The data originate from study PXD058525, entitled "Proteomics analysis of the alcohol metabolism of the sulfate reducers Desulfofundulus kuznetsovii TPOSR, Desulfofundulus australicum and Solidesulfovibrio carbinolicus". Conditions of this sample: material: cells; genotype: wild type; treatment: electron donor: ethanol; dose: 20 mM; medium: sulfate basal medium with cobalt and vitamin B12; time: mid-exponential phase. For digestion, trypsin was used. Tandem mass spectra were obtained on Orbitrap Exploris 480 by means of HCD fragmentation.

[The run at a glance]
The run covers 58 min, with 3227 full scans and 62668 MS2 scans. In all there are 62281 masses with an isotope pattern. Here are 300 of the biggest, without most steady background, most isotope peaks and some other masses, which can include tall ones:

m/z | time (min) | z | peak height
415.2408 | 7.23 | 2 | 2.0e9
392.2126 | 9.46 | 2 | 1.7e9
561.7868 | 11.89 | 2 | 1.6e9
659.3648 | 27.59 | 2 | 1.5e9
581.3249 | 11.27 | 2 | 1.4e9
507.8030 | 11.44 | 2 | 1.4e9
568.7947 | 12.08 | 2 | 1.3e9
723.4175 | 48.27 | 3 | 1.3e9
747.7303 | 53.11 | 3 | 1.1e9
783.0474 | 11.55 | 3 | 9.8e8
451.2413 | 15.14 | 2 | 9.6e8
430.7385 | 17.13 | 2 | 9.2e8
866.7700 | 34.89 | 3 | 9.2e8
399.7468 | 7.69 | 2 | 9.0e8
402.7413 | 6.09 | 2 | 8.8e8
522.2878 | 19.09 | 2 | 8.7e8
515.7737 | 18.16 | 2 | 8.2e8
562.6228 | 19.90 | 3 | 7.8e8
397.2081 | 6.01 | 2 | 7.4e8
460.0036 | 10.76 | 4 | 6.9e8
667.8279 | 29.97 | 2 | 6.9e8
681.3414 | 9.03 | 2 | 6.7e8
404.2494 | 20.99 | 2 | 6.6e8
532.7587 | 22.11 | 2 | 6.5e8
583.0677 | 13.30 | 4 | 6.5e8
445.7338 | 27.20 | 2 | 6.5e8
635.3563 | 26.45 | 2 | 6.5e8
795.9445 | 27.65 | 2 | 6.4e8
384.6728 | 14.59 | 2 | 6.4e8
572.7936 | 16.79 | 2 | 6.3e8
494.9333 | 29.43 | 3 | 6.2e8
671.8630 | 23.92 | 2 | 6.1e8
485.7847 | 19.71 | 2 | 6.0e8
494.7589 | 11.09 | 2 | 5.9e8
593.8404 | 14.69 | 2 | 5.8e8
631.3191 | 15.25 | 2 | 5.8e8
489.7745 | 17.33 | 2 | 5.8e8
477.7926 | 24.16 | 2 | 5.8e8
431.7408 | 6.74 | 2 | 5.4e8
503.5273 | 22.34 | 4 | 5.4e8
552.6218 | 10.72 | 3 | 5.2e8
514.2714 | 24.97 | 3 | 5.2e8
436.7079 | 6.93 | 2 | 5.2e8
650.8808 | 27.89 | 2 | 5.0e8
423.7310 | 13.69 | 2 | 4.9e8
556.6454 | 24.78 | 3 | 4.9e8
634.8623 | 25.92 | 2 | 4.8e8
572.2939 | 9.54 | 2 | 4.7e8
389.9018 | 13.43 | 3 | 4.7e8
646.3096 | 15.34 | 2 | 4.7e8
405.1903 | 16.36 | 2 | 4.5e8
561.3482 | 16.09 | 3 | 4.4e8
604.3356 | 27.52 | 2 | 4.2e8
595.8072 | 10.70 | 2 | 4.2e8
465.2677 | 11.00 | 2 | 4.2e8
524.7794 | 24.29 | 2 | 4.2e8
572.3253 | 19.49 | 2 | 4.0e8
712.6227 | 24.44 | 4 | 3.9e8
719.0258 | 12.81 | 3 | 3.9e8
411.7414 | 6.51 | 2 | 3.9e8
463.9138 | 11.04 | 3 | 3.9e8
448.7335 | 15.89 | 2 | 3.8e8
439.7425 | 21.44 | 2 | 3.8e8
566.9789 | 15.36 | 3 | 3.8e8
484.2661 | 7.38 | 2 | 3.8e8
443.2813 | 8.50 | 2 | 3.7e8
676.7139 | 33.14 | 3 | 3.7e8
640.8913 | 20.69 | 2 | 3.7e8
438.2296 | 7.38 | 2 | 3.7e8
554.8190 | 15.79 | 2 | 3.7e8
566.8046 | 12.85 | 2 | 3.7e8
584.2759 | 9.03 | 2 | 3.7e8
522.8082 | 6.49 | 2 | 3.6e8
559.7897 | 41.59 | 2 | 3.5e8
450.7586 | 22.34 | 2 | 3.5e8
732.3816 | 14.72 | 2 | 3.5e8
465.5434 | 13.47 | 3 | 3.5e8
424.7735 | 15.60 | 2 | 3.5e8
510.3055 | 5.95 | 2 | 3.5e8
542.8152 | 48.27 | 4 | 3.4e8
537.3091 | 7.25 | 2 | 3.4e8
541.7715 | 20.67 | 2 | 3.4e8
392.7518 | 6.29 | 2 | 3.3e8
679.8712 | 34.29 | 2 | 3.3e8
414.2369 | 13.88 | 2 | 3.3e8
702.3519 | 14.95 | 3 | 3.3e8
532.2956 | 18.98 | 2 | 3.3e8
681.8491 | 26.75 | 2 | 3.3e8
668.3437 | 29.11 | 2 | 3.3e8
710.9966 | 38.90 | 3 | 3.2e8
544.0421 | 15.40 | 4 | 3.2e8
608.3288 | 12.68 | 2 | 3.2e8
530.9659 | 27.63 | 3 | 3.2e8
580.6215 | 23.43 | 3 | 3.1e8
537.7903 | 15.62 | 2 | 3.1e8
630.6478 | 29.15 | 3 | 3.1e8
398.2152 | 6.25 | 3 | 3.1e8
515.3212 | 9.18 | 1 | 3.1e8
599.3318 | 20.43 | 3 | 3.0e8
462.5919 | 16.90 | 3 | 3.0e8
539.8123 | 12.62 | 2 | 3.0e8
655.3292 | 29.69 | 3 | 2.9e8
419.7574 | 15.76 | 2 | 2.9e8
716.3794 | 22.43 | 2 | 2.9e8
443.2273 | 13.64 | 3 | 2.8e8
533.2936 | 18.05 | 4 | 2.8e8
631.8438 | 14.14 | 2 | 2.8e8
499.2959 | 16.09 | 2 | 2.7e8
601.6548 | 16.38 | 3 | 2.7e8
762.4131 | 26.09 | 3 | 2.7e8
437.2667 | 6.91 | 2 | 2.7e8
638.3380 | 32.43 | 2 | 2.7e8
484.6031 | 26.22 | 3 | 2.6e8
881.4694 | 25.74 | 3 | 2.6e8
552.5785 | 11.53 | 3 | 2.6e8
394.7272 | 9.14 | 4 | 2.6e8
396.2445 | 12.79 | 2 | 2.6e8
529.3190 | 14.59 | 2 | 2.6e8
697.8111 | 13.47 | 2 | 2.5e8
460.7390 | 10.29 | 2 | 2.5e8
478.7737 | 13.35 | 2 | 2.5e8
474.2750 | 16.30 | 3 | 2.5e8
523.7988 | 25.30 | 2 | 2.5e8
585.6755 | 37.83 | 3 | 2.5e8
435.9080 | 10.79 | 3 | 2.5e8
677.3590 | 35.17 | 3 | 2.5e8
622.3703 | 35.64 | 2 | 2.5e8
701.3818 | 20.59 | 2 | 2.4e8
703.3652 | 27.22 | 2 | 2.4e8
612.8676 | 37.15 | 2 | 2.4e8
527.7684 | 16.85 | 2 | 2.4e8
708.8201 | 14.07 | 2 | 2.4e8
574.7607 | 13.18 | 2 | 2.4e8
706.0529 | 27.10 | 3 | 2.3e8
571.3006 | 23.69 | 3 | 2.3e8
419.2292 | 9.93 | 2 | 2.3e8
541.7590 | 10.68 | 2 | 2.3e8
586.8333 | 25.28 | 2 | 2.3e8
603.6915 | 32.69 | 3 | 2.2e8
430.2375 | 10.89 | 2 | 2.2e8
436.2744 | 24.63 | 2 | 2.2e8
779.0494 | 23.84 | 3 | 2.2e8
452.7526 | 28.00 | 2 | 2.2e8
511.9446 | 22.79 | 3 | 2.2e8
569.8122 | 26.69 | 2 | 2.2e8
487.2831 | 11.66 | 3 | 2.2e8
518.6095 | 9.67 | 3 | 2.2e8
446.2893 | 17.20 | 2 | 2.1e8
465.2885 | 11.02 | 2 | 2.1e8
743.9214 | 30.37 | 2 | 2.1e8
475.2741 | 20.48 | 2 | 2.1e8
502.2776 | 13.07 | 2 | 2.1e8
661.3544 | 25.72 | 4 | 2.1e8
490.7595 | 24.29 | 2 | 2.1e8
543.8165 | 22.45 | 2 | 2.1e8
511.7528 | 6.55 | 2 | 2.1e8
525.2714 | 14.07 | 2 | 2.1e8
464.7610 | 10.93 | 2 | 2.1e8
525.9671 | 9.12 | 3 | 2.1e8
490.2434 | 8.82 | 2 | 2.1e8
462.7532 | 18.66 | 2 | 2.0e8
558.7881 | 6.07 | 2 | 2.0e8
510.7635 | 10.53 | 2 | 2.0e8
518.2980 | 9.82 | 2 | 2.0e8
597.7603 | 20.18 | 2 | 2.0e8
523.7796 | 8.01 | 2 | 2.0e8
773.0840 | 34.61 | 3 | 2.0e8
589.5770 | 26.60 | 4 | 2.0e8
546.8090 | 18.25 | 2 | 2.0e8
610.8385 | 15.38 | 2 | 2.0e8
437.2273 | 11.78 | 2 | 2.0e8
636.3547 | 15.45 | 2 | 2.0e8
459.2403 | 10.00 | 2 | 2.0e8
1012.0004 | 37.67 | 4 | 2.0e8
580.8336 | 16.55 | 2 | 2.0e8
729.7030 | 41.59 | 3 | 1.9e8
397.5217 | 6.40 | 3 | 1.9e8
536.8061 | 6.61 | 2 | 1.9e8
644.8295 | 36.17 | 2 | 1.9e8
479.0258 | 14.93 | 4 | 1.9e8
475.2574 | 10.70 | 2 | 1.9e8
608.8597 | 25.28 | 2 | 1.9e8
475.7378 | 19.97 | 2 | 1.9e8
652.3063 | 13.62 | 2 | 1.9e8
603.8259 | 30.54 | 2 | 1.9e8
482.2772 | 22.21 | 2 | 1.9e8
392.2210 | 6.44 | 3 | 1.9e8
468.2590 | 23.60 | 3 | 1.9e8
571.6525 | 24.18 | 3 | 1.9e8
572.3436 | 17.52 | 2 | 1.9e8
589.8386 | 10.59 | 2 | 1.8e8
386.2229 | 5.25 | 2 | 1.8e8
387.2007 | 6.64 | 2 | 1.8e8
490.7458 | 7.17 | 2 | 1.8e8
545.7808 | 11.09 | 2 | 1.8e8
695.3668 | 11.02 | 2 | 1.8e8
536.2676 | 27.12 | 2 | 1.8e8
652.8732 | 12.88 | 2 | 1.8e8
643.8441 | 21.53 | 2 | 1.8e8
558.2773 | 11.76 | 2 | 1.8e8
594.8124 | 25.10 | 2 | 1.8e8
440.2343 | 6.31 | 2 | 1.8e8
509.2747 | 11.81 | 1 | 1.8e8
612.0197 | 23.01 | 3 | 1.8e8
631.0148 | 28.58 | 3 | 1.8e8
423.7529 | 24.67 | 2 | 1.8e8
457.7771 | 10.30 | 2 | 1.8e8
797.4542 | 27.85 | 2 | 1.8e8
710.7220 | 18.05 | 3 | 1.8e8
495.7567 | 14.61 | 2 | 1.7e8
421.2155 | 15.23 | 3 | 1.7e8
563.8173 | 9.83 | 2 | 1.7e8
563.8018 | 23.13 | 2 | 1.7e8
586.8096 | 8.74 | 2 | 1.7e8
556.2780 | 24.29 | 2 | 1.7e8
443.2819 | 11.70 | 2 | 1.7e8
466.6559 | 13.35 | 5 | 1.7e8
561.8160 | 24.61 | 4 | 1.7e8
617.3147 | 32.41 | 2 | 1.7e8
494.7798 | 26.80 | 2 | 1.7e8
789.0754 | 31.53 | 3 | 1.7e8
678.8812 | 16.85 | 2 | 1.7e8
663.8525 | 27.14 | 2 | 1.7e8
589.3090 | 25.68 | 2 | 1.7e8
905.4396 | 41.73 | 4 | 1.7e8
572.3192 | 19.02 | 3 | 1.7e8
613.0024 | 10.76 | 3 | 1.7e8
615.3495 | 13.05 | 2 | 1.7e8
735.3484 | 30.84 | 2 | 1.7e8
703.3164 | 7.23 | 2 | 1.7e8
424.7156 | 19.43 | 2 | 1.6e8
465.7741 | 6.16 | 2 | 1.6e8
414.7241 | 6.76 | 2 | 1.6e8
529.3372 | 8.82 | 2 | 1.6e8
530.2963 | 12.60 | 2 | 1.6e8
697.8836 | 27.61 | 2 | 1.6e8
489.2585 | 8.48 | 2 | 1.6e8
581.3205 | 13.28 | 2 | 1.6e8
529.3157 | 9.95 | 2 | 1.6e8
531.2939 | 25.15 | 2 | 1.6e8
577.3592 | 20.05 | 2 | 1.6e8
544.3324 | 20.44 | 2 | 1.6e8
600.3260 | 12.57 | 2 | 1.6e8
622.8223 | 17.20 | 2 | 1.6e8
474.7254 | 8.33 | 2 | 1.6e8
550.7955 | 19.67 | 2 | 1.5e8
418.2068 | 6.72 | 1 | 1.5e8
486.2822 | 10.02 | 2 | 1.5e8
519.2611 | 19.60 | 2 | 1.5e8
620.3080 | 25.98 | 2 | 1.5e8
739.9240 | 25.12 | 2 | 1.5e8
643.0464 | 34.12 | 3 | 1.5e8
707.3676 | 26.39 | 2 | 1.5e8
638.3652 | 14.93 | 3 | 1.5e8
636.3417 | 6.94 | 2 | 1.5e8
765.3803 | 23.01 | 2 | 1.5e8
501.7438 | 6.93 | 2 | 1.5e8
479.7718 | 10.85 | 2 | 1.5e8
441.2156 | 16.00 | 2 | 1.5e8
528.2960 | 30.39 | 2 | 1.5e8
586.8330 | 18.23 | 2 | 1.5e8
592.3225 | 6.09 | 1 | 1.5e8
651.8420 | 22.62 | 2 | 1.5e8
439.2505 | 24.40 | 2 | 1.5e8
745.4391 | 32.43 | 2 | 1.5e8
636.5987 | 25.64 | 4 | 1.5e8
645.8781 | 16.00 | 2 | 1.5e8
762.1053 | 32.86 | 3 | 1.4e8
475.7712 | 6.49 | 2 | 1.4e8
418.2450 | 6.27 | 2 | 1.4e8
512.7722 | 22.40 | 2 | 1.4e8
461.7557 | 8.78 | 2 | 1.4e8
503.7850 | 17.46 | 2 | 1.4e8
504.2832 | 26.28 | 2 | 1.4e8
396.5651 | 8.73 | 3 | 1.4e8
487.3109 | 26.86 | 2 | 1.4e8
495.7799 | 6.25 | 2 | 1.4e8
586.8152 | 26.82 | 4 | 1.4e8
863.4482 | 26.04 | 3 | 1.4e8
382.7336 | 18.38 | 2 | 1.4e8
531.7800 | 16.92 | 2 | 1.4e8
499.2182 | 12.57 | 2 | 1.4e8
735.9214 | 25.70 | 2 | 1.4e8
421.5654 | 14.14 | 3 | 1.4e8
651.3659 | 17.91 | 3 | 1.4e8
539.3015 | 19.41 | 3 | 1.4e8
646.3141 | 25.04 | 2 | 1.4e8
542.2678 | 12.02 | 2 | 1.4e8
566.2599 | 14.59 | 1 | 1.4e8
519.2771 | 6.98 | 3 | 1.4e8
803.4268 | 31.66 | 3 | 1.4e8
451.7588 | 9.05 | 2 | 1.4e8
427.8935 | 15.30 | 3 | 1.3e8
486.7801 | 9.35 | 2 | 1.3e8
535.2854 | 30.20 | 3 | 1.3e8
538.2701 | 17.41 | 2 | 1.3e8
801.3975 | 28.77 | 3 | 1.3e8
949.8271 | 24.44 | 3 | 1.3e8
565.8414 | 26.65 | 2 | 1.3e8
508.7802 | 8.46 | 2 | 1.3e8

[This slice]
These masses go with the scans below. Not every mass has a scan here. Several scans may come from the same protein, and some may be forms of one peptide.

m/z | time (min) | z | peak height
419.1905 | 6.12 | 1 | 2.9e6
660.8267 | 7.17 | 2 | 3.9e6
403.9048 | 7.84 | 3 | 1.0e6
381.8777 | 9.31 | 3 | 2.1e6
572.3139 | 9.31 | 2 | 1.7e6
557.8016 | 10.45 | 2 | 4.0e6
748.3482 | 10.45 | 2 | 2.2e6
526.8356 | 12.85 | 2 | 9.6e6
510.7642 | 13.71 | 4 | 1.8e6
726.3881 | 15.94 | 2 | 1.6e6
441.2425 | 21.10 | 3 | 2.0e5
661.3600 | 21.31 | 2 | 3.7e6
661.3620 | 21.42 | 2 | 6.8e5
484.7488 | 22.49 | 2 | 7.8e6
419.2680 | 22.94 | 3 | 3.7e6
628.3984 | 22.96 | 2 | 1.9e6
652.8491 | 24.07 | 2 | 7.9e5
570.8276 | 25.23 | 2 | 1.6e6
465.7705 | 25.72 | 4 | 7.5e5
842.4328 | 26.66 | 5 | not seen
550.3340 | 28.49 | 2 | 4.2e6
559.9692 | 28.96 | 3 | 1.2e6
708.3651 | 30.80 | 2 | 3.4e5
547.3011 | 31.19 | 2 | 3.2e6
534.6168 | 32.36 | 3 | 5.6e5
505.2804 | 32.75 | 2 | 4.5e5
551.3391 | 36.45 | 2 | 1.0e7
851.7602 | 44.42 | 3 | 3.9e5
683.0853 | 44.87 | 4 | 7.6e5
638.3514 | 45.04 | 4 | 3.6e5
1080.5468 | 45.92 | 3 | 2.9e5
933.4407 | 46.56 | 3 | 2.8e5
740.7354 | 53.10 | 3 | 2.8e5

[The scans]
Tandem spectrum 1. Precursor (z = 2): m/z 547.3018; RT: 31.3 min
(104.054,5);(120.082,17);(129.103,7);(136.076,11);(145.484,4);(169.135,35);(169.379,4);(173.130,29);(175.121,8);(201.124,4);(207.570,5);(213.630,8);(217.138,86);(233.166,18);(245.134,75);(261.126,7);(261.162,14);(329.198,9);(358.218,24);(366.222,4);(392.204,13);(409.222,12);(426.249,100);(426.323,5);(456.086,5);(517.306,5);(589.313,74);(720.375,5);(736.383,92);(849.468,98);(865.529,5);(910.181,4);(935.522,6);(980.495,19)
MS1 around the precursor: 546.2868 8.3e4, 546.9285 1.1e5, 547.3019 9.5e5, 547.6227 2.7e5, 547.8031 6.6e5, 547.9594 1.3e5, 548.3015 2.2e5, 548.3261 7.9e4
Match: IMLFYPPGR [secure, 99%]
Explained peaks: 175.12 [y1]; 329.20 [y3]; 426.25 [y4]; 213.63 [y4^2]; 589.31 [y5]; 736.38 [y6]; 849.47 [y7]; 245.13 [b2]; 358.22 [b3]; 409.22 [y4-NH3]; 217.14 [a2]; 233.17 [internal-LF-CO]; 261.13 [internal-YP]; 261.16 [internal-LF]; 392.20 [internal-MLF]; 104.05 [Imm-M]; 120.08 [Imm-F]; 136.08 [Imm-Y]

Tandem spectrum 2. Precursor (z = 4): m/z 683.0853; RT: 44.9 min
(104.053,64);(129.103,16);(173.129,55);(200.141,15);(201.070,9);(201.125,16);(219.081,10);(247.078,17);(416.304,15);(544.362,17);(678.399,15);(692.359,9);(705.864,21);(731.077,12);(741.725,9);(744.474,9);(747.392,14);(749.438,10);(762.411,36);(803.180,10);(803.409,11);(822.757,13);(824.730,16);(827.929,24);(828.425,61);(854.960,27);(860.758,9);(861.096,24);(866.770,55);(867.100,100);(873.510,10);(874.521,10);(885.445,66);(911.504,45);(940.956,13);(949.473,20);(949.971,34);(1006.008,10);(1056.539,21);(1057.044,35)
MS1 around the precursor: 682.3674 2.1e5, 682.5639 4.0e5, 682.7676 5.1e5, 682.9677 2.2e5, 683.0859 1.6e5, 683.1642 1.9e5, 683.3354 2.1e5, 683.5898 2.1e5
Match: none found

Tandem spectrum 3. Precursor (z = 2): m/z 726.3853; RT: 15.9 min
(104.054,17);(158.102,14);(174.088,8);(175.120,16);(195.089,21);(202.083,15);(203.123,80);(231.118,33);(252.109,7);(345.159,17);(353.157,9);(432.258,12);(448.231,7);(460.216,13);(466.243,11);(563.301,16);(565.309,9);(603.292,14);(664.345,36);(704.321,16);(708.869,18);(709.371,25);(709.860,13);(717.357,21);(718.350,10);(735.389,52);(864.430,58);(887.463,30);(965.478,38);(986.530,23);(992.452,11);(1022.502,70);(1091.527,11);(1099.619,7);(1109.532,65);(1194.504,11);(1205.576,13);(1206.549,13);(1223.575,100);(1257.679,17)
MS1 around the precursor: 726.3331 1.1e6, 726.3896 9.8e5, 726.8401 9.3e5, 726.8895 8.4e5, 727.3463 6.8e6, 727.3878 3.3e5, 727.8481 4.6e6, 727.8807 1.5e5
Match: GHGTIVGLTSPAGER [secure, 99%]
Explained peaks: 175.12 [y1]; 717.36 [y7]; 887.46 [y9]; 986.53 [y10]; 1099.62 [y11]; 1257.68 [y13]; 195.09 [b2]; 252.11 [b3]; 353.16 [b4]; 466.24 [b5]; 565.31 [b6]; 448.23 [b5-H2O]
Probably co-isolated: MVNSGTEATMSAVR (2+, m/z 727.35): 231.12 [b2]; 345.16 [b3]; 432.26 [y4]; 563.30 [y5]; 664.35 [y6]; 735.39 [y7]; 864.43 [y8]; 965.48 [y9]; 1022.50 [y10]; 1109.53 [y11]; 1223.58 [y12]

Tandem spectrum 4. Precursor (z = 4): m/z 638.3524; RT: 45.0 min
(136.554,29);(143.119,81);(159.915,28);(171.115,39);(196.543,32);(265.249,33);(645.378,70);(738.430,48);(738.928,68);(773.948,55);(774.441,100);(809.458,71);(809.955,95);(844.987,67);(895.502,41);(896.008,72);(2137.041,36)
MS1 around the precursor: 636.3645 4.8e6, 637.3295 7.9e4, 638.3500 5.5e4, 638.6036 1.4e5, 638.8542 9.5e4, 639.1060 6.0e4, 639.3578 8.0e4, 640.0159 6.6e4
Match: AVIDTNFTAAASVLEIAADRFAKR [probable, 90%]
Explained peaks: 645.38 [y11^2]; 738.43 [y13^2]; 773.95 [y14^2]; 809.46 [y15^2]; 844.99 [y16^2]; 895.50 [y17^2]; 171.12 [b2]; 774.44 [y6-H2O]; 143.12 [a2]; 738.93 [y13^2 M+1]; 809.96 [y15^2 M+1]; 896.01 [y17^2 M+1]

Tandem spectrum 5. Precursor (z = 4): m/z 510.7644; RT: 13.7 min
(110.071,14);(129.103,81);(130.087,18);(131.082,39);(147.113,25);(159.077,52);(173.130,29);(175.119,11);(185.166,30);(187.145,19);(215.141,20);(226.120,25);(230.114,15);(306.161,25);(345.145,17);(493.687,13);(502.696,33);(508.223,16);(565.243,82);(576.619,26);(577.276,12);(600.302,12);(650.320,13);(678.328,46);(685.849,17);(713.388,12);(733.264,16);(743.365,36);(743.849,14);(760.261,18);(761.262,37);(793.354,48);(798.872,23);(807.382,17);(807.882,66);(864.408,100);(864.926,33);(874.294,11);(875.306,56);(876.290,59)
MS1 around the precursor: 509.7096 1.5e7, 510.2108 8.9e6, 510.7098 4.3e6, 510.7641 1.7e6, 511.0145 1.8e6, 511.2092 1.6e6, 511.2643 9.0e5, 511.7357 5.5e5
Match: LTVIEDASHSHHLEQPAR [probable, 90%]
Explained peaks: 175.12 [y1]; 600.30 [y5]; 713.39 [y6]; 807.38 [y14^2]; 215.14 [b2]; 798.87 [y14-NH3^2]; 187.15 [a2]; 110.07 [Imm-H]
Probably co-isolated: SAADLGSDMR (2+, m/z 511.74): 159.08 [b2]; 230.11 [b3]; 306.16 [y2]; 565.24 [y5]; 678.33 [y6]; 793.35 [y7]

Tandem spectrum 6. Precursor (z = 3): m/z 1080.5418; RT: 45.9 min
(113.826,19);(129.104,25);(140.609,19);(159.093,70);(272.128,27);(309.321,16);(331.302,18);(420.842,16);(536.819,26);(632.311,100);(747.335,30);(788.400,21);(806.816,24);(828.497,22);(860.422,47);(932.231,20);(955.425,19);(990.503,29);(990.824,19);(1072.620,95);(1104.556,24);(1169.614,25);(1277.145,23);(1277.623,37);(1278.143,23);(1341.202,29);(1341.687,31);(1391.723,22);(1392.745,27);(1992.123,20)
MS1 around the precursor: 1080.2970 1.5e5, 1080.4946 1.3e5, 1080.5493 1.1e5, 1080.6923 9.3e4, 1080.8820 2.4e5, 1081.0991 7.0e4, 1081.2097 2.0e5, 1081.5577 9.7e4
Match: DGVWTKTDFASWETDLDSLPFPDRSLIK [probable, 90%]
Explained peaks: 828.50 [y7]; 1072.62 [y9]; 536.82 [y9^2]; 1277.15 [y22^2]; 1341.20 [y23^2]; 1391.72 [y24^2]; 272.13 [b3]; 788.40 [b7]; 129.10 [y1-H2O]; 159.09 [Imm-W]

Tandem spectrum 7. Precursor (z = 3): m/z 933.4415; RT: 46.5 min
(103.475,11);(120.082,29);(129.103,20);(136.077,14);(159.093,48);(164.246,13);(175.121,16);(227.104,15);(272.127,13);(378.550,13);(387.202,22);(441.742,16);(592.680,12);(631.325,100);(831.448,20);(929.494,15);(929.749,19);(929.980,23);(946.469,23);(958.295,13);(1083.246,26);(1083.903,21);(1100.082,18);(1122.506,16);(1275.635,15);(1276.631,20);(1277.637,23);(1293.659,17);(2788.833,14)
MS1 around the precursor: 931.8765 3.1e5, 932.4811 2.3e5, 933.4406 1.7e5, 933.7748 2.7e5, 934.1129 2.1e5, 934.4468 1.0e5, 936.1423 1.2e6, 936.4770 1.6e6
Compared with scan 6, the neutral mass is about 441.30 Da lighter. Recurring here: scan 6's b3. Moved by the same mass: scan 6's y7 to 387.20 (y3 here), y9 to 631.33 (y5 here).
Match: DGVWTKTDFASWETDLDSLPFPDR [probable, 90%]
Explained peaks: 175.12 [y1]; 387.20 [y3]; 631.33 [y5]; 831.45 [y7]; 946.47 [y8]; 1275.64 [y11]; 272.13 [b3]; 120.08 [Imm-F]; 159.09 [Imm-W]; 1276.63 [y11 M+1]; 1277.64 [y11 M+2]

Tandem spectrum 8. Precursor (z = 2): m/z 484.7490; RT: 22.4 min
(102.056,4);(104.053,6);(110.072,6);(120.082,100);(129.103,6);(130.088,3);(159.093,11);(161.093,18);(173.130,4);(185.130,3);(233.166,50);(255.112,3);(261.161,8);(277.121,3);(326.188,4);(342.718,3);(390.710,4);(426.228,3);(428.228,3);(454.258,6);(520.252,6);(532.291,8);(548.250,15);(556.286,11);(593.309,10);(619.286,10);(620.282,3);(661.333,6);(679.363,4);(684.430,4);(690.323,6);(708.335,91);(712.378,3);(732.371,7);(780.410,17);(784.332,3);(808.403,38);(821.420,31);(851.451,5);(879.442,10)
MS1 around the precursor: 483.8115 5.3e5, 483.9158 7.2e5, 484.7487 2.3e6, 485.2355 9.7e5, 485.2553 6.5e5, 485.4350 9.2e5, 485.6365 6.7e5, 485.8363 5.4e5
Match: FIDRFEAA [secure, 99%]
Explained peaks: 161.09 [y2]; 593.31 [y5]; 708.34 [y6]; 821.42 [y7]; 261.16 [b2]; 532.29 [b4]; 679.36 [b5]; 808.40 [b6]; 879.44 [b7]; 690.32 [y6-H2O]; 233.17 [a2]; 780.41 [a6]; 851.45 [a7]; 277.12 [internal-FE]; 548.25 [internal-DRFE]; 102.06 [Imm-E]; 120.08 [Imm-F]

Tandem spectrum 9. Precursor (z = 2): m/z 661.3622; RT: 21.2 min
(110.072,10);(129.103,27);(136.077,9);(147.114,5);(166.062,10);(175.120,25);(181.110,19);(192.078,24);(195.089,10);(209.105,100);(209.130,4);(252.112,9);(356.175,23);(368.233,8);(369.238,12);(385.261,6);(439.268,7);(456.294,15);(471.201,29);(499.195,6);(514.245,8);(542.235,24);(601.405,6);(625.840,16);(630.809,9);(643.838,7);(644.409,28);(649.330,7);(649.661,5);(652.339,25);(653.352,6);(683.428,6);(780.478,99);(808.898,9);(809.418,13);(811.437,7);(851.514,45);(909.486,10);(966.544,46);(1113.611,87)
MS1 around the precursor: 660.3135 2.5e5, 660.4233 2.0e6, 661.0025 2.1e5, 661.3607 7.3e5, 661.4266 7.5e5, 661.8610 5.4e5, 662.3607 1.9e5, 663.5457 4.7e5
Match: AHFDAPAGVPAIR [probable, 90%]
Explained peaks: 175.12 [y1]; 456.29 [y4]; 683.43 [y7]; 780.48 [y8]; 851.51 [y9]; 966.54 [y10]; 1113.61 [y11]; 625.84 [y12^2]; 209.11 [b2]; 356.18 [b3]; 471.20 [b4]; 542.24 [b5]; 439.27 [y4-NH3]; 181.11 [a2]; 514.25 [a5]; 110.07 [Imm-H]

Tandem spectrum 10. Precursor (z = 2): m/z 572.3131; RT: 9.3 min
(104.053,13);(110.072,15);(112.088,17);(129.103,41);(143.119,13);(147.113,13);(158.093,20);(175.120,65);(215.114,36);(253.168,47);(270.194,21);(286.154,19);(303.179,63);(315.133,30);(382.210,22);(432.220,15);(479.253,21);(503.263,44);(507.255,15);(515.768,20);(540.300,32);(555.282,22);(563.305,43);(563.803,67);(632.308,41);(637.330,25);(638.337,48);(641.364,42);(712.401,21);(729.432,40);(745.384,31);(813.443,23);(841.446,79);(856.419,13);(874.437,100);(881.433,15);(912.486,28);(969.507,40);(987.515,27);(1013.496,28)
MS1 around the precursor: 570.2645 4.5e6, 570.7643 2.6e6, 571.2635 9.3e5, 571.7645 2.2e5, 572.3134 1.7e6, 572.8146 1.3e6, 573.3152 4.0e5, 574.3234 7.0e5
Match: IREIEAEAGR [secure, 99%]
Explained peaks: 175.12 [y1]; 303.18 [y3]; 432.22 [y4]; 503.26 [y5]; 632.31 [y6]; 745.38 [y7]; 874.44 [y8]; 515.77 [y9^2]; 270.19 [b2]; 641.36 [b5]; 712.40 [b6]; 841.45 [b7]; 912.49 [b8]; 969.51 [b9]; 158.09 [y1-NH3]; 215.11 [y2-NH3]; 286.15 [y3-NH3]; 856.42 [y8-H2O]; 1013.50 [y9-NH3]; 507.26 [y9-NH3^2]; 253.17 [b2-NH3]; 382.21 [b3-NH3]; 563.31 [parent-H2O^2]; 563.80 [parent-NH3^2]; 112.09 [Imm-R-NH3]

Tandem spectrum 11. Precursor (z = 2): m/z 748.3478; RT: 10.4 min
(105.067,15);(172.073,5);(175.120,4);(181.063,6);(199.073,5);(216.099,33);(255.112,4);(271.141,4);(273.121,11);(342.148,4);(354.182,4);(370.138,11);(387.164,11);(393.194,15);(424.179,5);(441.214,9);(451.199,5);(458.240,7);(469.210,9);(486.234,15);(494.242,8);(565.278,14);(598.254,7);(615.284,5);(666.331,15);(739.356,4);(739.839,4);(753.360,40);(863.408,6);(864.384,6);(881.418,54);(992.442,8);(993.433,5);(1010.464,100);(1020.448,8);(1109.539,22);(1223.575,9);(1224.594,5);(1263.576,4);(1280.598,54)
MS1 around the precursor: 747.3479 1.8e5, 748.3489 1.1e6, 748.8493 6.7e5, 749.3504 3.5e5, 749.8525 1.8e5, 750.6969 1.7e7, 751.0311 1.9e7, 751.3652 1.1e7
Match: SQGNVEQSTATSMR [secure, 99%]
Explained peaks: 175.12 [y1]; 393.19 [y3]; 494.24 [y4]; 565.28 [y5]; 666.33 [y6]; 753.36 [y7]; 881.42 [y8]; 441.21 [y8^2]; 1010.46 [y9]; 1109.54 [y10]; 1223.58 [y11]; 1280.60 [y12]; 216.10 [b2]; 273.12 [b3]; 387.16 [b4]; 486.23 [b5]; 863.41 [y8-H2O]; 993.43 [y9-NH3]; 1263.58 [y12-NH3]; 199.07 [b2-NH3]; 255.11 [b3-H2O]; 370.14 [b4-NH3]; 469.21 [b5-NH3]; 598.25 [b6-NH3]; 458.24 [a5]; 739.84 [parent-NH3^2]; 172.07 [internal-GN]; 271.14 [internal-GNV]

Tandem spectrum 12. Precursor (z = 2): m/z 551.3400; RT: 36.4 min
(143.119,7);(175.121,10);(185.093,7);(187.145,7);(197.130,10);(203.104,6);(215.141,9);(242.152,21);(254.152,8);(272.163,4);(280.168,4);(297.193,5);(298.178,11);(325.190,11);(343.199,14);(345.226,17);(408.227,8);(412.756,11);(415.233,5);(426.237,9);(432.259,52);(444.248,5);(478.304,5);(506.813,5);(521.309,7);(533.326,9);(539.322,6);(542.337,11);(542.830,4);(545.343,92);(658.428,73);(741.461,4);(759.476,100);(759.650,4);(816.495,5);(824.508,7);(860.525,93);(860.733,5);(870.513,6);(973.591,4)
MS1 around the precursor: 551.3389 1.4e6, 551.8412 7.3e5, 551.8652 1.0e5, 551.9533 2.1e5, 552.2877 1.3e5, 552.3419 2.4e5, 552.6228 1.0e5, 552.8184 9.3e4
Match: AGLTTLLSGLR [secure, 99%]
Explained peaks: 175.12 [y1]; 345.23 [y3]; 432.26 [y4]; 545.34 [y5]; 658.43 [y6]; 759.48 [y7]; 860.53 [y8]; 242.15 [b3]; 343.20 [b4]; 444.25 [b5]; 415.23 [y4-NH3]; 741.46 [y7-H2O]; 478.30 [y9-H2O^2]; 506.81 [y10-H2O^2]; 325.19 [b4-H2O]; 426.24 [b5-H2O]; 539.32 [b6-H2O]; 542.34 [parent-H2O^2]; 542.83 [parent-NH3^2]; 185.09 [internal-TT-H2O]; 187.15 [internal-LT-CO]; 197.13 [internal-LT-H2O]; 203.10 [internal-TT]; 215.14 [internal-LT]; 254.15 [internal-GLT-H2O]; 272.16 [internal-GLT]

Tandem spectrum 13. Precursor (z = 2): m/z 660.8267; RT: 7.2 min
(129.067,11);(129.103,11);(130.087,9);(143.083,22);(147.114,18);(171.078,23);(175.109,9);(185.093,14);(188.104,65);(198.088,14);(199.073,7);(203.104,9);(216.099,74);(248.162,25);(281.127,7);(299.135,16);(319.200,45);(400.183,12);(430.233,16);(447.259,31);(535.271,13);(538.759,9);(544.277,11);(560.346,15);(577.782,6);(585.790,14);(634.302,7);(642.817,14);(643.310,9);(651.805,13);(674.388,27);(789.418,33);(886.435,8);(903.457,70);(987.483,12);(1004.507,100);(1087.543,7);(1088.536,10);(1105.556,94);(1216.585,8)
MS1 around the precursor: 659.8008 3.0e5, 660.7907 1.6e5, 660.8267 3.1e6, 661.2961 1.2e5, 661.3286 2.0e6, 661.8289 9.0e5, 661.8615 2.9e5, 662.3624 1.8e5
Match: NTTTNDNLQATK [secure, 99%]
Explained peaks: 147.11 [y1]; 248.16 [y2]; 319.20 [y3]; 447.26 [y4]; 560.35 [y5]; 674.39 [y6]; 789.42 [y7]; 903.46 [y8]; 1004.51 [y9]; 1105.56 [y10]; 216.10 [b2]; 129.10 [y1-H2O]; 130.09 [y1-NH3]; 430.23 [y4-NH3]; 886.44 [y8-NH3]; 987.48 [y9-NH3]; 1087.54 [y10-H2O]; 1088.54 [y10-NH3]; 544.28 [y10-H2O^2]; 198.09 [b2-H2O]; 199.07 [b2-NH3]; 299.14 [b3-H2O]; 400.18 [b4-H2O]; 188.10 [a2]; 175.11 [internal-TT-CO]; 185.09 [internal-TT-H2O]; 203.10 [internal-TT]

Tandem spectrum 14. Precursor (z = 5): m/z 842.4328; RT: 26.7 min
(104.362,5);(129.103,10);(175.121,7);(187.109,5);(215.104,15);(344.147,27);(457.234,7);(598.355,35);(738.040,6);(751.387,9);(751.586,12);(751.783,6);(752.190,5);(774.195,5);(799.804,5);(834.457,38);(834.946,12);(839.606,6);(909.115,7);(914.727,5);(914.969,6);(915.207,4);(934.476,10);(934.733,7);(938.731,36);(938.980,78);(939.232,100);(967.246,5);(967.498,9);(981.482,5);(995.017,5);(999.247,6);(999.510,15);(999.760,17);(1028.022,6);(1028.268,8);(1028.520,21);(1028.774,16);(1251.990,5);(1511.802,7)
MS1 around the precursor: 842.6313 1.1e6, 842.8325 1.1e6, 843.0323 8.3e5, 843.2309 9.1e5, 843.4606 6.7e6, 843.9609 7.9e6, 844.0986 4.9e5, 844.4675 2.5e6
Match: no reliable match

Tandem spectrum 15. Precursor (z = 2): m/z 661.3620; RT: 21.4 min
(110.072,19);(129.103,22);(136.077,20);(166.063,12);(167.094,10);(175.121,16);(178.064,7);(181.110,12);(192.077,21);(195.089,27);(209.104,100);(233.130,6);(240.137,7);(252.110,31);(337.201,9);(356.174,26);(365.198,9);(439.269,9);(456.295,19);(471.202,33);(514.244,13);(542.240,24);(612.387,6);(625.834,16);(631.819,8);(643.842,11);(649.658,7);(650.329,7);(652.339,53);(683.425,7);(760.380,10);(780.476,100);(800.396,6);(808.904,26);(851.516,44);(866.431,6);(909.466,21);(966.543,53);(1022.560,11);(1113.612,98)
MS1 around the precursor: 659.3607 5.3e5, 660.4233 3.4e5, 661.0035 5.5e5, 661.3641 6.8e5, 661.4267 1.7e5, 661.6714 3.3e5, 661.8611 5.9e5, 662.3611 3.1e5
Same precursor as scan 9 and at about the same time. The peaks in common include that scan's y1, y4, y7, y8, y9, y10, y11 and y12^2.
Match: AHFDAPAGVPAIR [secure, 99%]
Explained peaks: 175.12 [y1]; 456.30 [y4]; 612.39 [y6]; 683.43 [y7]; 780.48 [y8]; 851.52 [y9]; 966.54 [y10]; 1113.61 [y11]; 625.83 [y12^2]; 209.10 [b2]; 356.17 [b3]; 471.20 [b4]; 542.24 [b5]; 439.27 [y4-NH3]; 181.11 [a2]; 514.24 [a5]; 240.14 [internal-APA]; 110.07 [Imm-H]
Probably co-isolated: GHGLPYGNYIEKPWHGR (3+, m/z 661.00): 195.09 [b2]; 252.11 [b3]; 365.20 [b4]; 652.34 [y5]; 1022.56 [y8]

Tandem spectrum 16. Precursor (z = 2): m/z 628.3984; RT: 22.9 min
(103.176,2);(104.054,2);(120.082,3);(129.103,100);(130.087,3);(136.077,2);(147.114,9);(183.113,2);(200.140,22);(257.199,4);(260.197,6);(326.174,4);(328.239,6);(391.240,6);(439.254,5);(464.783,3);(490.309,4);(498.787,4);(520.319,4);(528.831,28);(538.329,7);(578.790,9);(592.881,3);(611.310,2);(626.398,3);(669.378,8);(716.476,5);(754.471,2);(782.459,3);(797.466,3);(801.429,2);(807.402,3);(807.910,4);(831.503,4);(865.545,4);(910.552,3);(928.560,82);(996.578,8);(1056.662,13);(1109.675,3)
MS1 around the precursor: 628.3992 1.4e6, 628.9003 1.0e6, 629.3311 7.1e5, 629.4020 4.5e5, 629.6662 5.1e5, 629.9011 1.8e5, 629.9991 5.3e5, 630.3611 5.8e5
Match: AKKPDLLVMLK [secure, 99%]
Explained peaks: 147.11 [y1]; 260.20 [y2]; 391.24 [y3]; 490.31 [y4]; 716.48 [y6]; 831.50 [y7]; 928.56 [y8]; 464.78 [y8^2]; 1056.66 [y9]; 528.83 [y9^2]; 592.88 [y10^2]; 200.14 [b2]; 328.24 [b3]; 865.55 [b8]; 1109.68 [b10]; 129.10 [y1-H2O]; 130.09 [y1-NH3]; 910.55 [y8-H2O]; 520.32 [y9-NH3^2]; 183.11 [b2-NH3]; 257.20 [internal-KK]; 326.17 [internal-PDL]; 439.25 [internal-PDLL]; 538.33 [internal-PDLLV]; 104.05 [Imm-M]

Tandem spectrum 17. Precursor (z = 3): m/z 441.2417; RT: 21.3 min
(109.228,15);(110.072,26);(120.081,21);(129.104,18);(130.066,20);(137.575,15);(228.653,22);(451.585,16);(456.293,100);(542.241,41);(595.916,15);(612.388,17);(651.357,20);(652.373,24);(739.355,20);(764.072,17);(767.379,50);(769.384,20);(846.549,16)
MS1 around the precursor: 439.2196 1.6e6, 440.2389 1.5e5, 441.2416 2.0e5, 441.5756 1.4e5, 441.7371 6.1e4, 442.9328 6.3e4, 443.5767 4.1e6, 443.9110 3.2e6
The same neutral mass as scan 15, in a different charge state and at about the same time. Recurring here: that scan's b5, y4 and y6.
Match: AHFDAPAGVPAIR [probable, 90%]
Explained peaks: 456.29 [y4]; 228.65 [y4^2]; 612.39 [y6]; 542.24 [b5]; 110.07 [Imm-H]; 120.08 [Imm-F]

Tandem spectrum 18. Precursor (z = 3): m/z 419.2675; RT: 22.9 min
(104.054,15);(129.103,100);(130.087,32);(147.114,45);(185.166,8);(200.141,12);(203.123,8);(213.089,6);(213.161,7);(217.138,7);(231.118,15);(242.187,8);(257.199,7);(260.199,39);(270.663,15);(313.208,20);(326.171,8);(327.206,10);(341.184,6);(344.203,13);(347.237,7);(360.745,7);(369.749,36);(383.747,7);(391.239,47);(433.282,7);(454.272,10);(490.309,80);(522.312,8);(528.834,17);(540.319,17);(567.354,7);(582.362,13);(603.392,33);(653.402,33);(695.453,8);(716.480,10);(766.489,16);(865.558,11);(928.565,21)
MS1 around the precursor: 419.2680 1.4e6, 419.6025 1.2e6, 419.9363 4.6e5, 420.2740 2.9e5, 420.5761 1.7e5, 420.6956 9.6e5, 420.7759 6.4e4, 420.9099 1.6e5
Same neutral mass as scan 16, at another charge and at about the same time. Shared peaks include scan 16's b8, y1, y2, y3, y4, y6, y8 and y9^2.
Match: AKKPDLLVMLK [secure, 99%]
Explained peaks: 147.11 [y1]; 260.20 [y2]; 391.24 [y3]; 490.31 [y4]; 603.39 [y5]; 716.48 [y6]; 928.57 [y8]; 528.83 [y9^2]; 200.14 [b2]; 540.32 [b5]; 270.66 [b5^2]; 653.40 [b6]; 327.21 [b6^2]; 766.49 [b7]; 383.75 [b7^2]; 865.56 [b8]; 433.28 [b8^2]; 129.10 [y1-H2O]; 130.09 [y1-NH3]; 242.19 [y2-H2O]; 522.31 [b5-H2O]; 185.17 [internal-LV-CO]; 203.12 [internal-VM-CO]; 213.09 [internal-PD]; 213.16 [internal-LV]; 231.12 [internal-VM]; 257.20 [internal-KK]; 326.17 [internal-PDL]; 341.18 [internal-KPD]; 344.20 [internal-LVM]; 454.27 [internal-KPDL]; 104.05 [Imm-M]

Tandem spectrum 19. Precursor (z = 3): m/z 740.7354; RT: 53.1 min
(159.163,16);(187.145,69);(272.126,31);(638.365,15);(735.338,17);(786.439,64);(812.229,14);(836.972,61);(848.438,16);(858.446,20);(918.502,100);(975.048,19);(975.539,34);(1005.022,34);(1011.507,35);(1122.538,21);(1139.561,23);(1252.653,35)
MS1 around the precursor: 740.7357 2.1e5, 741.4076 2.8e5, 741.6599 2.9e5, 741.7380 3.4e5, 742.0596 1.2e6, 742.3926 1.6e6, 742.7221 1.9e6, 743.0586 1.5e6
Match: GDVLYTPWFWRPIMALVR [uncertain, 60%]
Explained peaks: 786.44 [y12^2]; 836.97 [y13^2]; 918.50 [y14^2]; 975.05 [y15^2]; 272.13 [b3]

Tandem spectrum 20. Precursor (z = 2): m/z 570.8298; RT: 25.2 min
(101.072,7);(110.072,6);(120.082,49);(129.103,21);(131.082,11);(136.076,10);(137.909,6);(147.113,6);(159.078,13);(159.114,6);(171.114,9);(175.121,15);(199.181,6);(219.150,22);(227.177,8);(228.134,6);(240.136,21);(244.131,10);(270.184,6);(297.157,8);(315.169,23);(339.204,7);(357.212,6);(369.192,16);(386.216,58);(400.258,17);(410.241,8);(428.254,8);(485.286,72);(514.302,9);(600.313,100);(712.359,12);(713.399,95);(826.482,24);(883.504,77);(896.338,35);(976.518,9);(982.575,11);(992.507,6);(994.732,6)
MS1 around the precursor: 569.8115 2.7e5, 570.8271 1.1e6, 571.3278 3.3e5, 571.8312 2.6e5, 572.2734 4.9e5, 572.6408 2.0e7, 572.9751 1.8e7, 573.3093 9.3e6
Match: ASVGLIDVPGGR [probable, 90%]
Explained peaks: 175.12 [y1]; 386.22 [y4]; 485.29 [y5]; 600.31 [y6]; 713.40 [y7]; 826.48 [y8]; 883.50 [y9]; 982.58 [y10]; 159.08 [b2]; 315.17 [b4]; 428.25 [b5]; 369.19 [y4-NH3]; 240.14 [b3-H2O]; 297.16 [b4-H2O]; 410.24 [b5-H2O]; 131.08 [a2]; 400.26 [a5]; 171.11 [internal-GL]; 199.18 [internal-LI-CO]; 227.18 [internal-LI]; 244.13 [internal-SVG]; 270.18 [internal-VGL]

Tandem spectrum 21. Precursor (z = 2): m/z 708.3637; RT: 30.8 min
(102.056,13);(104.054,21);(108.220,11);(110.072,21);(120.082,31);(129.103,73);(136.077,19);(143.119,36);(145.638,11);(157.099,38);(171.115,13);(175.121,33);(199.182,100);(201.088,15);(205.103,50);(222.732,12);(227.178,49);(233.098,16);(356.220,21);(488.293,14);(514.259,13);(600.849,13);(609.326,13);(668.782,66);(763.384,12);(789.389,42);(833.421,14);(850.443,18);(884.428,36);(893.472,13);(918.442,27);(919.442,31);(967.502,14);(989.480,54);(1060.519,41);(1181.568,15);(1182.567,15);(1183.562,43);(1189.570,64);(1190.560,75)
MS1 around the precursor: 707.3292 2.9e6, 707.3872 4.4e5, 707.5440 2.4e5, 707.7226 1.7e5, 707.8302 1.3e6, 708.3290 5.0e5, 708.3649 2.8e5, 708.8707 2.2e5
Match: IIEAAEWDALER [secure, 99%]
Explained peaks: 175.12 [y1]; 488.29 [y4]; 789.39 [y6]; 918.44 [y7]; 989.48 [y8]; 1060.52 [y9]; 1189.57 [y10]; 227.18 [b2]; 356.22 [b3]; 609.33 [b6-H2O]; 199.18 [a2]; 102.06 [Imm-E]; 919.44 [y7 M+1]

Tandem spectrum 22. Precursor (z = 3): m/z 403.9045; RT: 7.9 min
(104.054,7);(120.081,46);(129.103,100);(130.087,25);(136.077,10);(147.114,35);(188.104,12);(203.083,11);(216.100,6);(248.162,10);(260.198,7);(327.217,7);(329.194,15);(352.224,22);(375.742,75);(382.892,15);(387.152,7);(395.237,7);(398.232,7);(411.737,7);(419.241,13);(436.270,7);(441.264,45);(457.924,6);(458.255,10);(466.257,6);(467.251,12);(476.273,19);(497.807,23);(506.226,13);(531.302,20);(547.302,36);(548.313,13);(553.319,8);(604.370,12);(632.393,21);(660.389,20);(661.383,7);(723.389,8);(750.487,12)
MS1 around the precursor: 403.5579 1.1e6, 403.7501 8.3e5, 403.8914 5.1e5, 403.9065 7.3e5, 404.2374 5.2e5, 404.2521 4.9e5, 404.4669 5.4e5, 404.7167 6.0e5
Match: NTLMPPKRPR [favoured, 80%]
Explained peaks: 327.22 [y5^2]; 750.49 [y6]; 375.74 [y6^2]; 441.26 [y7^2]; 497.81 [y8^2]; 216.10 [b2]; 188.10 [a2]; 398.23 [parent-NH3^3]; 104.05 [Imm-M]

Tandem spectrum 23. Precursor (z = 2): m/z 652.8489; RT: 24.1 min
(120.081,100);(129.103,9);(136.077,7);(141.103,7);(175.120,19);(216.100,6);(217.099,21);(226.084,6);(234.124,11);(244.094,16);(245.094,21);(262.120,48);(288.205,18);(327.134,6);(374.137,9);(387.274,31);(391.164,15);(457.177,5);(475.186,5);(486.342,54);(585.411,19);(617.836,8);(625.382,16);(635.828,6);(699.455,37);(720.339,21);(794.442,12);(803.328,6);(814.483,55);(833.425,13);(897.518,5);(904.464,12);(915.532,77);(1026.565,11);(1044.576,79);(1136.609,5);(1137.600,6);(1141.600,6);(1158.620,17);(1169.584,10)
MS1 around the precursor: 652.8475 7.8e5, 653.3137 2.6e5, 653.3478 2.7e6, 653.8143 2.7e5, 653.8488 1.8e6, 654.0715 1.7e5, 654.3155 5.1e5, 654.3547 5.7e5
Match: APNDLGYAAATLK [uncertain, 60%]
Explained peaks: 794.44 [y8]; 1136.61 [y11]; 129.10 [y1-H2O]; 141.10 [a2]; 136.08 [Imm-Y]

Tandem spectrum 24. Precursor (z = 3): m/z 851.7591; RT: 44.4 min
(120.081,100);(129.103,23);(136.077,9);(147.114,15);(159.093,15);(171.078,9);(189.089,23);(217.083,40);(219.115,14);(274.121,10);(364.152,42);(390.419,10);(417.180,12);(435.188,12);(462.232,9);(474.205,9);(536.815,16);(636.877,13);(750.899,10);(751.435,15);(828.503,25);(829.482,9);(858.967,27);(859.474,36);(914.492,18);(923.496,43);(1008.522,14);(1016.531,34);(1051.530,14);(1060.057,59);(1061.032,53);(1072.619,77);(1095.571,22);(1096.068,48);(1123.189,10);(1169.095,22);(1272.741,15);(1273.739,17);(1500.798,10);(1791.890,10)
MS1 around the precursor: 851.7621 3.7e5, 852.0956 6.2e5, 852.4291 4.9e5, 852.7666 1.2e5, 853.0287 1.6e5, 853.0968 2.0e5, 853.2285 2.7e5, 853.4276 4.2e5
Against scan 6, the neutral mass is about 686.35 Da lighter. The peaks in common include scan 6's y7, y9 and y9^2.
Match: TDFASWETDLDSLPFPDRSLIK [probable, 90%]
Explained peaks: 147.11 [y1]; 828.50 [y7]; 1072.62 [y9]; 536.82 [y9^2]; 1272.74 [y11]; 636.88 [y11^2]; 858.97 [y15^2]; 923.50 [y16^2]; 1016.53 [y17^2]; 1060.06 [y18^2]; 1095.57 [y19^2]; 1169.10 [y20^2]; 217.08 [b2]; 364.15 [b3]; 435.19 [b4]; 129.10 [y1-H2O]; 914.49 [y16-H2O^2]; 1051.53 [y18-NH3^2]; 417.18 [b4-H2O]; 189.09 [a2]; 219.12 [internal-FA]; 274.12 [internal-SW]; 474.21 [internal-ASWE]; 120.08 [Imm-F]; 159.09 [Imm-W]; 859.47 [y15^2 M+1]; 1096.07 [y19^2 M+1]; 1273.74 [y11 M+1]

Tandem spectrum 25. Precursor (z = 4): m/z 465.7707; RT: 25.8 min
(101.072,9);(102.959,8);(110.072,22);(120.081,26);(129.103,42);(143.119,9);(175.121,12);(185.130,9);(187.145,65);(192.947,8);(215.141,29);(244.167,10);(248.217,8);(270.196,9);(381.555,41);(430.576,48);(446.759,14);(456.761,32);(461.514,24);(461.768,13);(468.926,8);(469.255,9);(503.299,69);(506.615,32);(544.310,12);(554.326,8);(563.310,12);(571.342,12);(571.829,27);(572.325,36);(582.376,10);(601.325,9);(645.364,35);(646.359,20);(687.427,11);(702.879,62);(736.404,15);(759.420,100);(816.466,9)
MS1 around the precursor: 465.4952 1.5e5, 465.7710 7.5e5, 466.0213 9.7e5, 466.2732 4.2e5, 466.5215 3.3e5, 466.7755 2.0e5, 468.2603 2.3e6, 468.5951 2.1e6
Match: KTLLDFHLRPSYITR [secure, 99%]
Explained peaks: 175.12 [y1]; 736.40 [y6]; 446.76 [y7^2]; 503.30 [y8^2]; 571.83 [y9^2]; 381.56 [y9^3]; 645.36 [y10^2]; 430.58 [y10^3]; 702.88 [y11^2]; 759.42 [y12^2]; 506.62 [y12^3]; 544.31 [y13^3]; 563.31 [y9-NH3^2]; 554.33 [b5-NH3]; 461.51 [parent-NH3^4]; 187.15 [internal-TL-CO]; 215.14 [internal-TL]; 270.20 [internal-LR]; 110.07 [Imm-H]; 120.08 [Imm-F]; 461.77 [parent-NH3^4 M+1]; 572.33 [y9^2 M+1]

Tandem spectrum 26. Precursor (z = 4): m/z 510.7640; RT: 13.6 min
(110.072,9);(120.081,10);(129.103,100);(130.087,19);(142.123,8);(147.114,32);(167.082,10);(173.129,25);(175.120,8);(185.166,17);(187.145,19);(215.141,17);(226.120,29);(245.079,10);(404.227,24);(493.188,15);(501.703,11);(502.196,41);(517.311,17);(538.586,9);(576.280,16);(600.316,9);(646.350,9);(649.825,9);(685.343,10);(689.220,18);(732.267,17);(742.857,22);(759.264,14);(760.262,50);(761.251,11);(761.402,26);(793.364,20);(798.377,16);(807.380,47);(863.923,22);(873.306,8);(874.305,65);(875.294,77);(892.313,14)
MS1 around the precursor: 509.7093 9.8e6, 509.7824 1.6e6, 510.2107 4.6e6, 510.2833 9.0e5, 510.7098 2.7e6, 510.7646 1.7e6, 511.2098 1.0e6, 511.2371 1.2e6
The same precursor as scan 5 and at about the same time. Shared peaks include scan 5's b2, y1, y5 and y14^2.
Match: LTVIEDASHSHHLEQPAR [probable, 90%]
Explained peaks: 175.12 [y1]; 600.32 [y5]; 649.83 [y11^2]; 685.34 [y12^2]; 742.86 [y13^2]; 807.38 [y14^2]; 538.59 [y14^3]; 863.92 [y15^2]; 576.28 [y15^3]; 215.14 [b2]; 798.38 [y14-H2O^2]; 187.15 [a2]; 110.07 [Imm-H]

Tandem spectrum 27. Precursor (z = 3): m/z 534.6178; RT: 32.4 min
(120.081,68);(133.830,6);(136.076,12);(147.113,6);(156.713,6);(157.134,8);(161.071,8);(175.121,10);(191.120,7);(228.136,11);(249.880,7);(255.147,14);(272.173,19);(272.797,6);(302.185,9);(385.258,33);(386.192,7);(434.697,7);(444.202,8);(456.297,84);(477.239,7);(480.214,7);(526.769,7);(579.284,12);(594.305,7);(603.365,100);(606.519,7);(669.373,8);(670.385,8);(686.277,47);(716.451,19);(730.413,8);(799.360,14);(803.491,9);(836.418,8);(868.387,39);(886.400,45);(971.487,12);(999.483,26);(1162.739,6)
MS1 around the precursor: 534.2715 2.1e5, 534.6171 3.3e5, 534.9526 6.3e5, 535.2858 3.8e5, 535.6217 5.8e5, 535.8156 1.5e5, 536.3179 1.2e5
Match: SDRPDDLSLFALPR [secure, 99%]
Explained peaks: 175.12 [y1]; 272.17 [y2]; 385.26 [y3]; 456.30 [y4]; 603.37 [y5]; 302.19 [y5^2]; 716.45 [y6]; 803.49 [y7]; 686.28 [b6]; 799.36 [b7]; 886.40 [b8]; 999.48 [b9]; 255.15 [y2-NH3]; 868.39 [b8-H2O]; 434.70 [b8-H2O^2]; 971.49 [a9]; 120.08 [Imm-F]

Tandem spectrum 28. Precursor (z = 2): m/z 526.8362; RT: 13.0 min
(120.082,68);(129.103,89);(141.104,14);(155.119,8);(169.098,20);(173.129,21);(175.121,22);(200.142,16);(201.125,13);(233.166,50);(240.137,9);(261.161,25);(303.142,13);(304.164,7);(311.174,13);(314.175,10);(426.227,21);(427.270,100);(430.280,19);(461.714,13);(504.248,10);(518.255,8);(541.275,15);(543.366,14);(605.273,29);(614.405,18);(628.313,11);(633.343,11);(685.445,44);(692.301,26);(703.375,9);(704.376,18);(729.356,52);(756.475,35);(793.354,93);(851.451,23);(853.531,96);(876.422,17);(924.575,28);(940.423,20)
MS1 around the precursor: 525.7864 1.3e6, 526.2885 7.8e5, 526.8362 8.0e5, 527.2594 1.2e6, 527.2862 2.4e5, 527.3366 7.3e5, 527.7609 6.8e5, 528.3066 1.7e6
Match: KAPAAALGVVR [secure, 99%]
Explained peaks: 175.12 [y1]; 430.28 [y4]; 543.37 [y5]; 614.41 [y6]; 685.45 [y7]; 756.48 [y8]; 853.53 [y9]; 427.27 [y9^2]; 924.58 [y10]; 200.14 [b2]; 240.14 [internal-APA]; 311.17 [internal-APAA]

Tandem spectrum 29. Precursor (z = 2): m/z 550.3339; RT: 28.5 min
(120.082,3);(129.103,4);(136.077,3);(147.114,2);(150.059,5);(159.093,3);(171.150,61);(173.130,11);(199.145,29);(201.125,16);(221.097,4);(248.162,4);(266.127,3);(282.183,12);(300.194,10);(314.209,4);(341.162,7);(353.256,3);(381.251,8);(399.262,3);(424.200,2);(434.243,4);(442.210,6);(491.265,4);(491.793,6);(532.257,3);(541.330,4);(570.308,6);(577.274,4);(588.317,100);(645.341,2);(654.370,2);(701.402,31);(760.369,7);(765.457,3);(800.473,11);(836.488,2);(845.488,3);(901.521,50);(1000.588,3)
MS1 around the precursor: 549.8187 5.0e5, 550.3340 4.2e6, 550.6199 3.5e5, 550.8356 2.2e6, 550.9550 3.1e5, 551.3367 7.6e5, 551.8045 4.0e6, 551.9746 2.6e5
Match: VVTVIPGWTK [secure, 99%]
Explained peaks: 147.11 [y1]; 248.16 [y2]; 434.24 [y3]; 491.27 [y4]; 588.32 [y5]; 701.40 [y6]; 800.47 [y7]; 901.52 [y8]; 1000.59 [y9]; 199.15 [b2]; 300.19 [b3]; 399.26 [b4]; 129.10 [y1-H2O]; 570.31 [y5-H2O]; 491.79 [y9-H2O^2]; 282.18 [b3-H2O]; 381.25 [b4-H2O]; 171.15 [a2]; 541.33 [parent-H2O^2]; 173.13 [internal-VT-CO]; 201.13 [internal-VT]; 314.21 [internal-TVI]; 341.16 [internal-PGW]; 442.21 [internal-PGWT]; 159.09 [Imm-W]

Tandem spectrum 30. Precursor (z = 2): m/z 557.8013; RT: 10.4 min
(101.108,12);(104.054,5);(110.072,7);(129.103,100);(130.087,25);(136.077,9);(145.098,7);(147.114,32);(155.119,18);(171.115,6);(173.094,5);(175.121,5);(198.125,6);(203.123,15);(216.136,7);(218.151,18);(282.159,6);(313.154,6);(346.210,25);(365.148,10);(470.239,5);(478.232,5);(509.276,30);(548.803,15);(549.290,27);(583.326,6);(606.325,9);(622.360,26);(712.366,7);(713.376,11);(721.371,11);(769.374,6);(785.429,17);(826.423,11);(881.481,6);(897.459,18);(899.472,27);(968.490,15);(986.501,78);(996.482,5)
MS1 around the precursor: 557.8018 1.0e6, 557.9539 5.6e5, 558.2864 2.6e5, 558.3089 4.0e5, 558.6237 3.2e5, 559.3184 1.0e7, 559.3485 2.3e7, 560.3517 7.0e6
Match: KSNYLYGAAK [secure, 99%]
Explained peaks: 147.11 [y1]; 218.15 [y2]; 346.21 [y4]; 509.28 [y5]; 622.36 [y6]; 785.43 [y7]; 899.47 [y8]; 986.50 [y9]; 216.14 [b2]; 606.33 [b5]; 826.42 [b7]; 897.46 [b8]; 968.49 [b9]; 129.10 [y1-H2O]; 130.09 [y1-NH3]; 198.13 [b2-H2O]; 313.15 [b3-NH3]; 101.11 [a1]; 548.80 [parent-H2O^2]; 549.29 [parent-NH3^2]; 365.15 [internal-SNY]; 478.23 [internal-SNYL]; 136.08 [Imm-Y]

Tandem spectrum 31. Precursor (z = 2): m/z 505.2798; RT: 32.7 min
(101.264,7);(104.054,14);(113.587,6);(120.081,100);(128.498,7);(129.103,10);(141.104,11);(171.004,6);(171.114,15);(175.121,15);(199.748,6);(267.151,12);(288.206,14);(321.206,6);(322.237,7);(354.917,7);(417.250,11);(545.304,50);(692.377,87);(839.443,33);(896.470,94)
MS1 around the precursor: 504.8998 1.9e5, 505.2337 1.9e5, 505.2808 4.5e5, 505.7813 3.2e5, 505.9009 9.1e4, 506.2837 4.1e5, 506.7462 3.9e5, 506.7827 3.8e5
Match: LGFFQELR [secure, 99%]
Explained peaks: 175.12 [y1]; 288.21 [y2]; 417.25 [y3]; 545.30 [y4]; 692.38 [y5]; 839.44 [y6]; 896.47 [y7]; 171.11 [b2]; 120.08 [Imm-F]

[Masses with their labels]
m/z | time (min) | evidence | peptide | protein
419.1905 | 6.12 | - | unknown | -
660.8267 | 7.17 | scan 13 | NTTTNDNLQATK | Short-chain dehydrogenase (A0A4P6HGP2)
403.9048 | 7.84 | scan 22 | NTLMPPKRPR (uncertain) | Short-chain dehydrogenase (A0A4P6HGP2), if the peptide is right
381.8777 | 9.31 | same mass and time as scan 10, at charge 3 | IREIEAEAGR | Uncharacterized protein (A0A4P6HHG6)
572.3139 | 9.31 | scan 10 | IREIEAEAGR | Uncharacterized protein (A0A4P6HHG6)
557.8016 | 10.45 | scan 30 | KSNYLYGAAK | Short-chain dehydrogenase (A0A4P6HGP2)
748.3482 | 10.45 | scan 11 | SQGNVEQSTATSMR | Short-chain dehydrogenase (A0A4P6HGP2)
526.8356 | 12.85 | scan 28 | KAPAAALGVVR | Uncharacterized protein (A0A4P6HHG6)
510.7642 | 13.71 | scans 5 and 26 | LTVIEDASHSHHLEQPAR | Proline iminopeptidase (A0A4P6HHN3)
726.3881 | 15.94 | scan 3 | GHGTIVGLTSPAGER | Short-chain dehydrogenase (A0A4P6HGP2)
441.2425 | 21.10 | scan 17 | AHFDAPAGVPAIR | Short-chain dehydrogenase (A0A4P6HGP2)
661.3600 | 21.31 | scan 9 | AHFDAPAGVPAIR | Short-chain dehydrogenase (A0A4P6HGP2)
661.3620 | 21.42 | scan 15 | AHFDAPAGVPAIR | Short-chain dehydrogenase (A0A4P6HGP2)
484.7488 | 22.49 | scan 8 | FIDRFEAA | Uncharacterized protein (A0A4P6HHG6)
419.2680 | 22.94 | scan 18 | AKKPDLLVMLK | Short-chain dehydrogenase (A0A4P6HGP2)
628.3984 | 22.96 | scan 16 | AKKPDLLVMLK | Short-chain dehydrogenase (A0A4P6HGP2)
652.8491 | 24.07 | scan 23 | APNDLGYAAATLK (uncertain) | Short-chain dehydrogenase (A0A4P6HGP2), if the peptide is right
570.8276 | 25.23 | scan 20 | ASVGLIDVPGGR | Proline iminopeptidase (A0A4P6HHN3)
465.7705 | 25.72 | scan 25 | KTLLDFHLRPSYITR | Short-chain dehydrogenase (A0A4P6HGP2)
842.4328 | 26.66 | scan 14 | unknown | -
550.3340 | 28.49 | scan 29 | VVTVIPGWTK | Short-chain dehydrogenase (A0A4P6HGP2)
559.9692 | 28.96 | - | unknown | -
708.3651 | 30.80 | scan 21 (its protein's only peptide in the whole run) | IIEAAEWDALER | Circularly permuted ATP-grasp type 2 domain-containing protein (A0A4P6HLT9) (rests on one peptide)
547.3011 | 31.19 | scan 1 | IMLFYPPGR | Short-chain dehydrogenase (A0A4P6HGP2)
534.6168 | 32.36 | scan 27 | SDRPDDLSLFALPR | Proline iminopeptidase (A0A4P6HHN3)
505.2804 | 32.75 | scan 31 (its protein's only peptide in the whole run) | LGFFQELR | histidine kinase (A0A4P6HHN1) (rests on one peptide)
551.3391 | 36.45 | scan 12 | AGLTTLLSGLR | Short-chain dehydrogenase (A0A4P6HGP2)
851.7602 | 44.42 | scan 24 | TDFASWETDLDSLPFPDRSLIK | Short-chain dehydrogenase (A0A4P6HGP2)
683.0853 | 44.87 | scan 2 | unknown | -
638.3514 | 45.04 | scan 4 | AVIDTNFTAAASVLEIAADRFAKR | Short-chain dehydrogenase (A0A4P6HGP2)
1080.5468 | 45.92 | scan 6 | DGVWTKTDFASWETDLDSLPFPDRSLIK | Short-chain dehydrogenase (A0A4P6HGP2)
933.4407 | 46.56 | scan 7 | DGVWTKTDFASWETDLDSLPFPDR | Short-chain dehydrogenase (A0A4P6HGP2)
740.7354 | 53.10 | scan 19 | GDVLYTPWFWRPIMALVR (uncertain) | Short-chain dehydrogenase (A0A4P6HGP2), if the peptide is right

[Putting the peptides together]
- Scans 1, 3, 4, 6, 7, 9, 11, 12, 13, 15, 16, 17, 18, 24, 25, 29 and 30: 14 peptides of Short-chain dehydrogenase (C3Y92_01135, A0A4P6HGP2, Solidesulfovibrio carbinolicus). These scans cover residues 4-12, 21-34, 101-111, 149-161, 168-195, 333-344, 438-452, 596-634, 637-657 and 667-676 of its 737 residues. Scans 19, 22 and 23 may belong here too.
- Scans 5, 20, 26 and 27: 3 peptides of Proline iminopeptidase (C3Y92_01555, A0A4P6HHN3, Solidesulfovibrio carbinolicus). These scans cover residues 7-18, 70-83 and 264-281 of its 291 residues.
- Scans 8, 10 and 28: 3 peptides of Uncharacterized protein (C3Y92_04605, A0A4P6HHG6, Solidesulfovibrio carbinolicus). These scans cover residues 5-15, 21-30 and 117-124 of its 124 residues.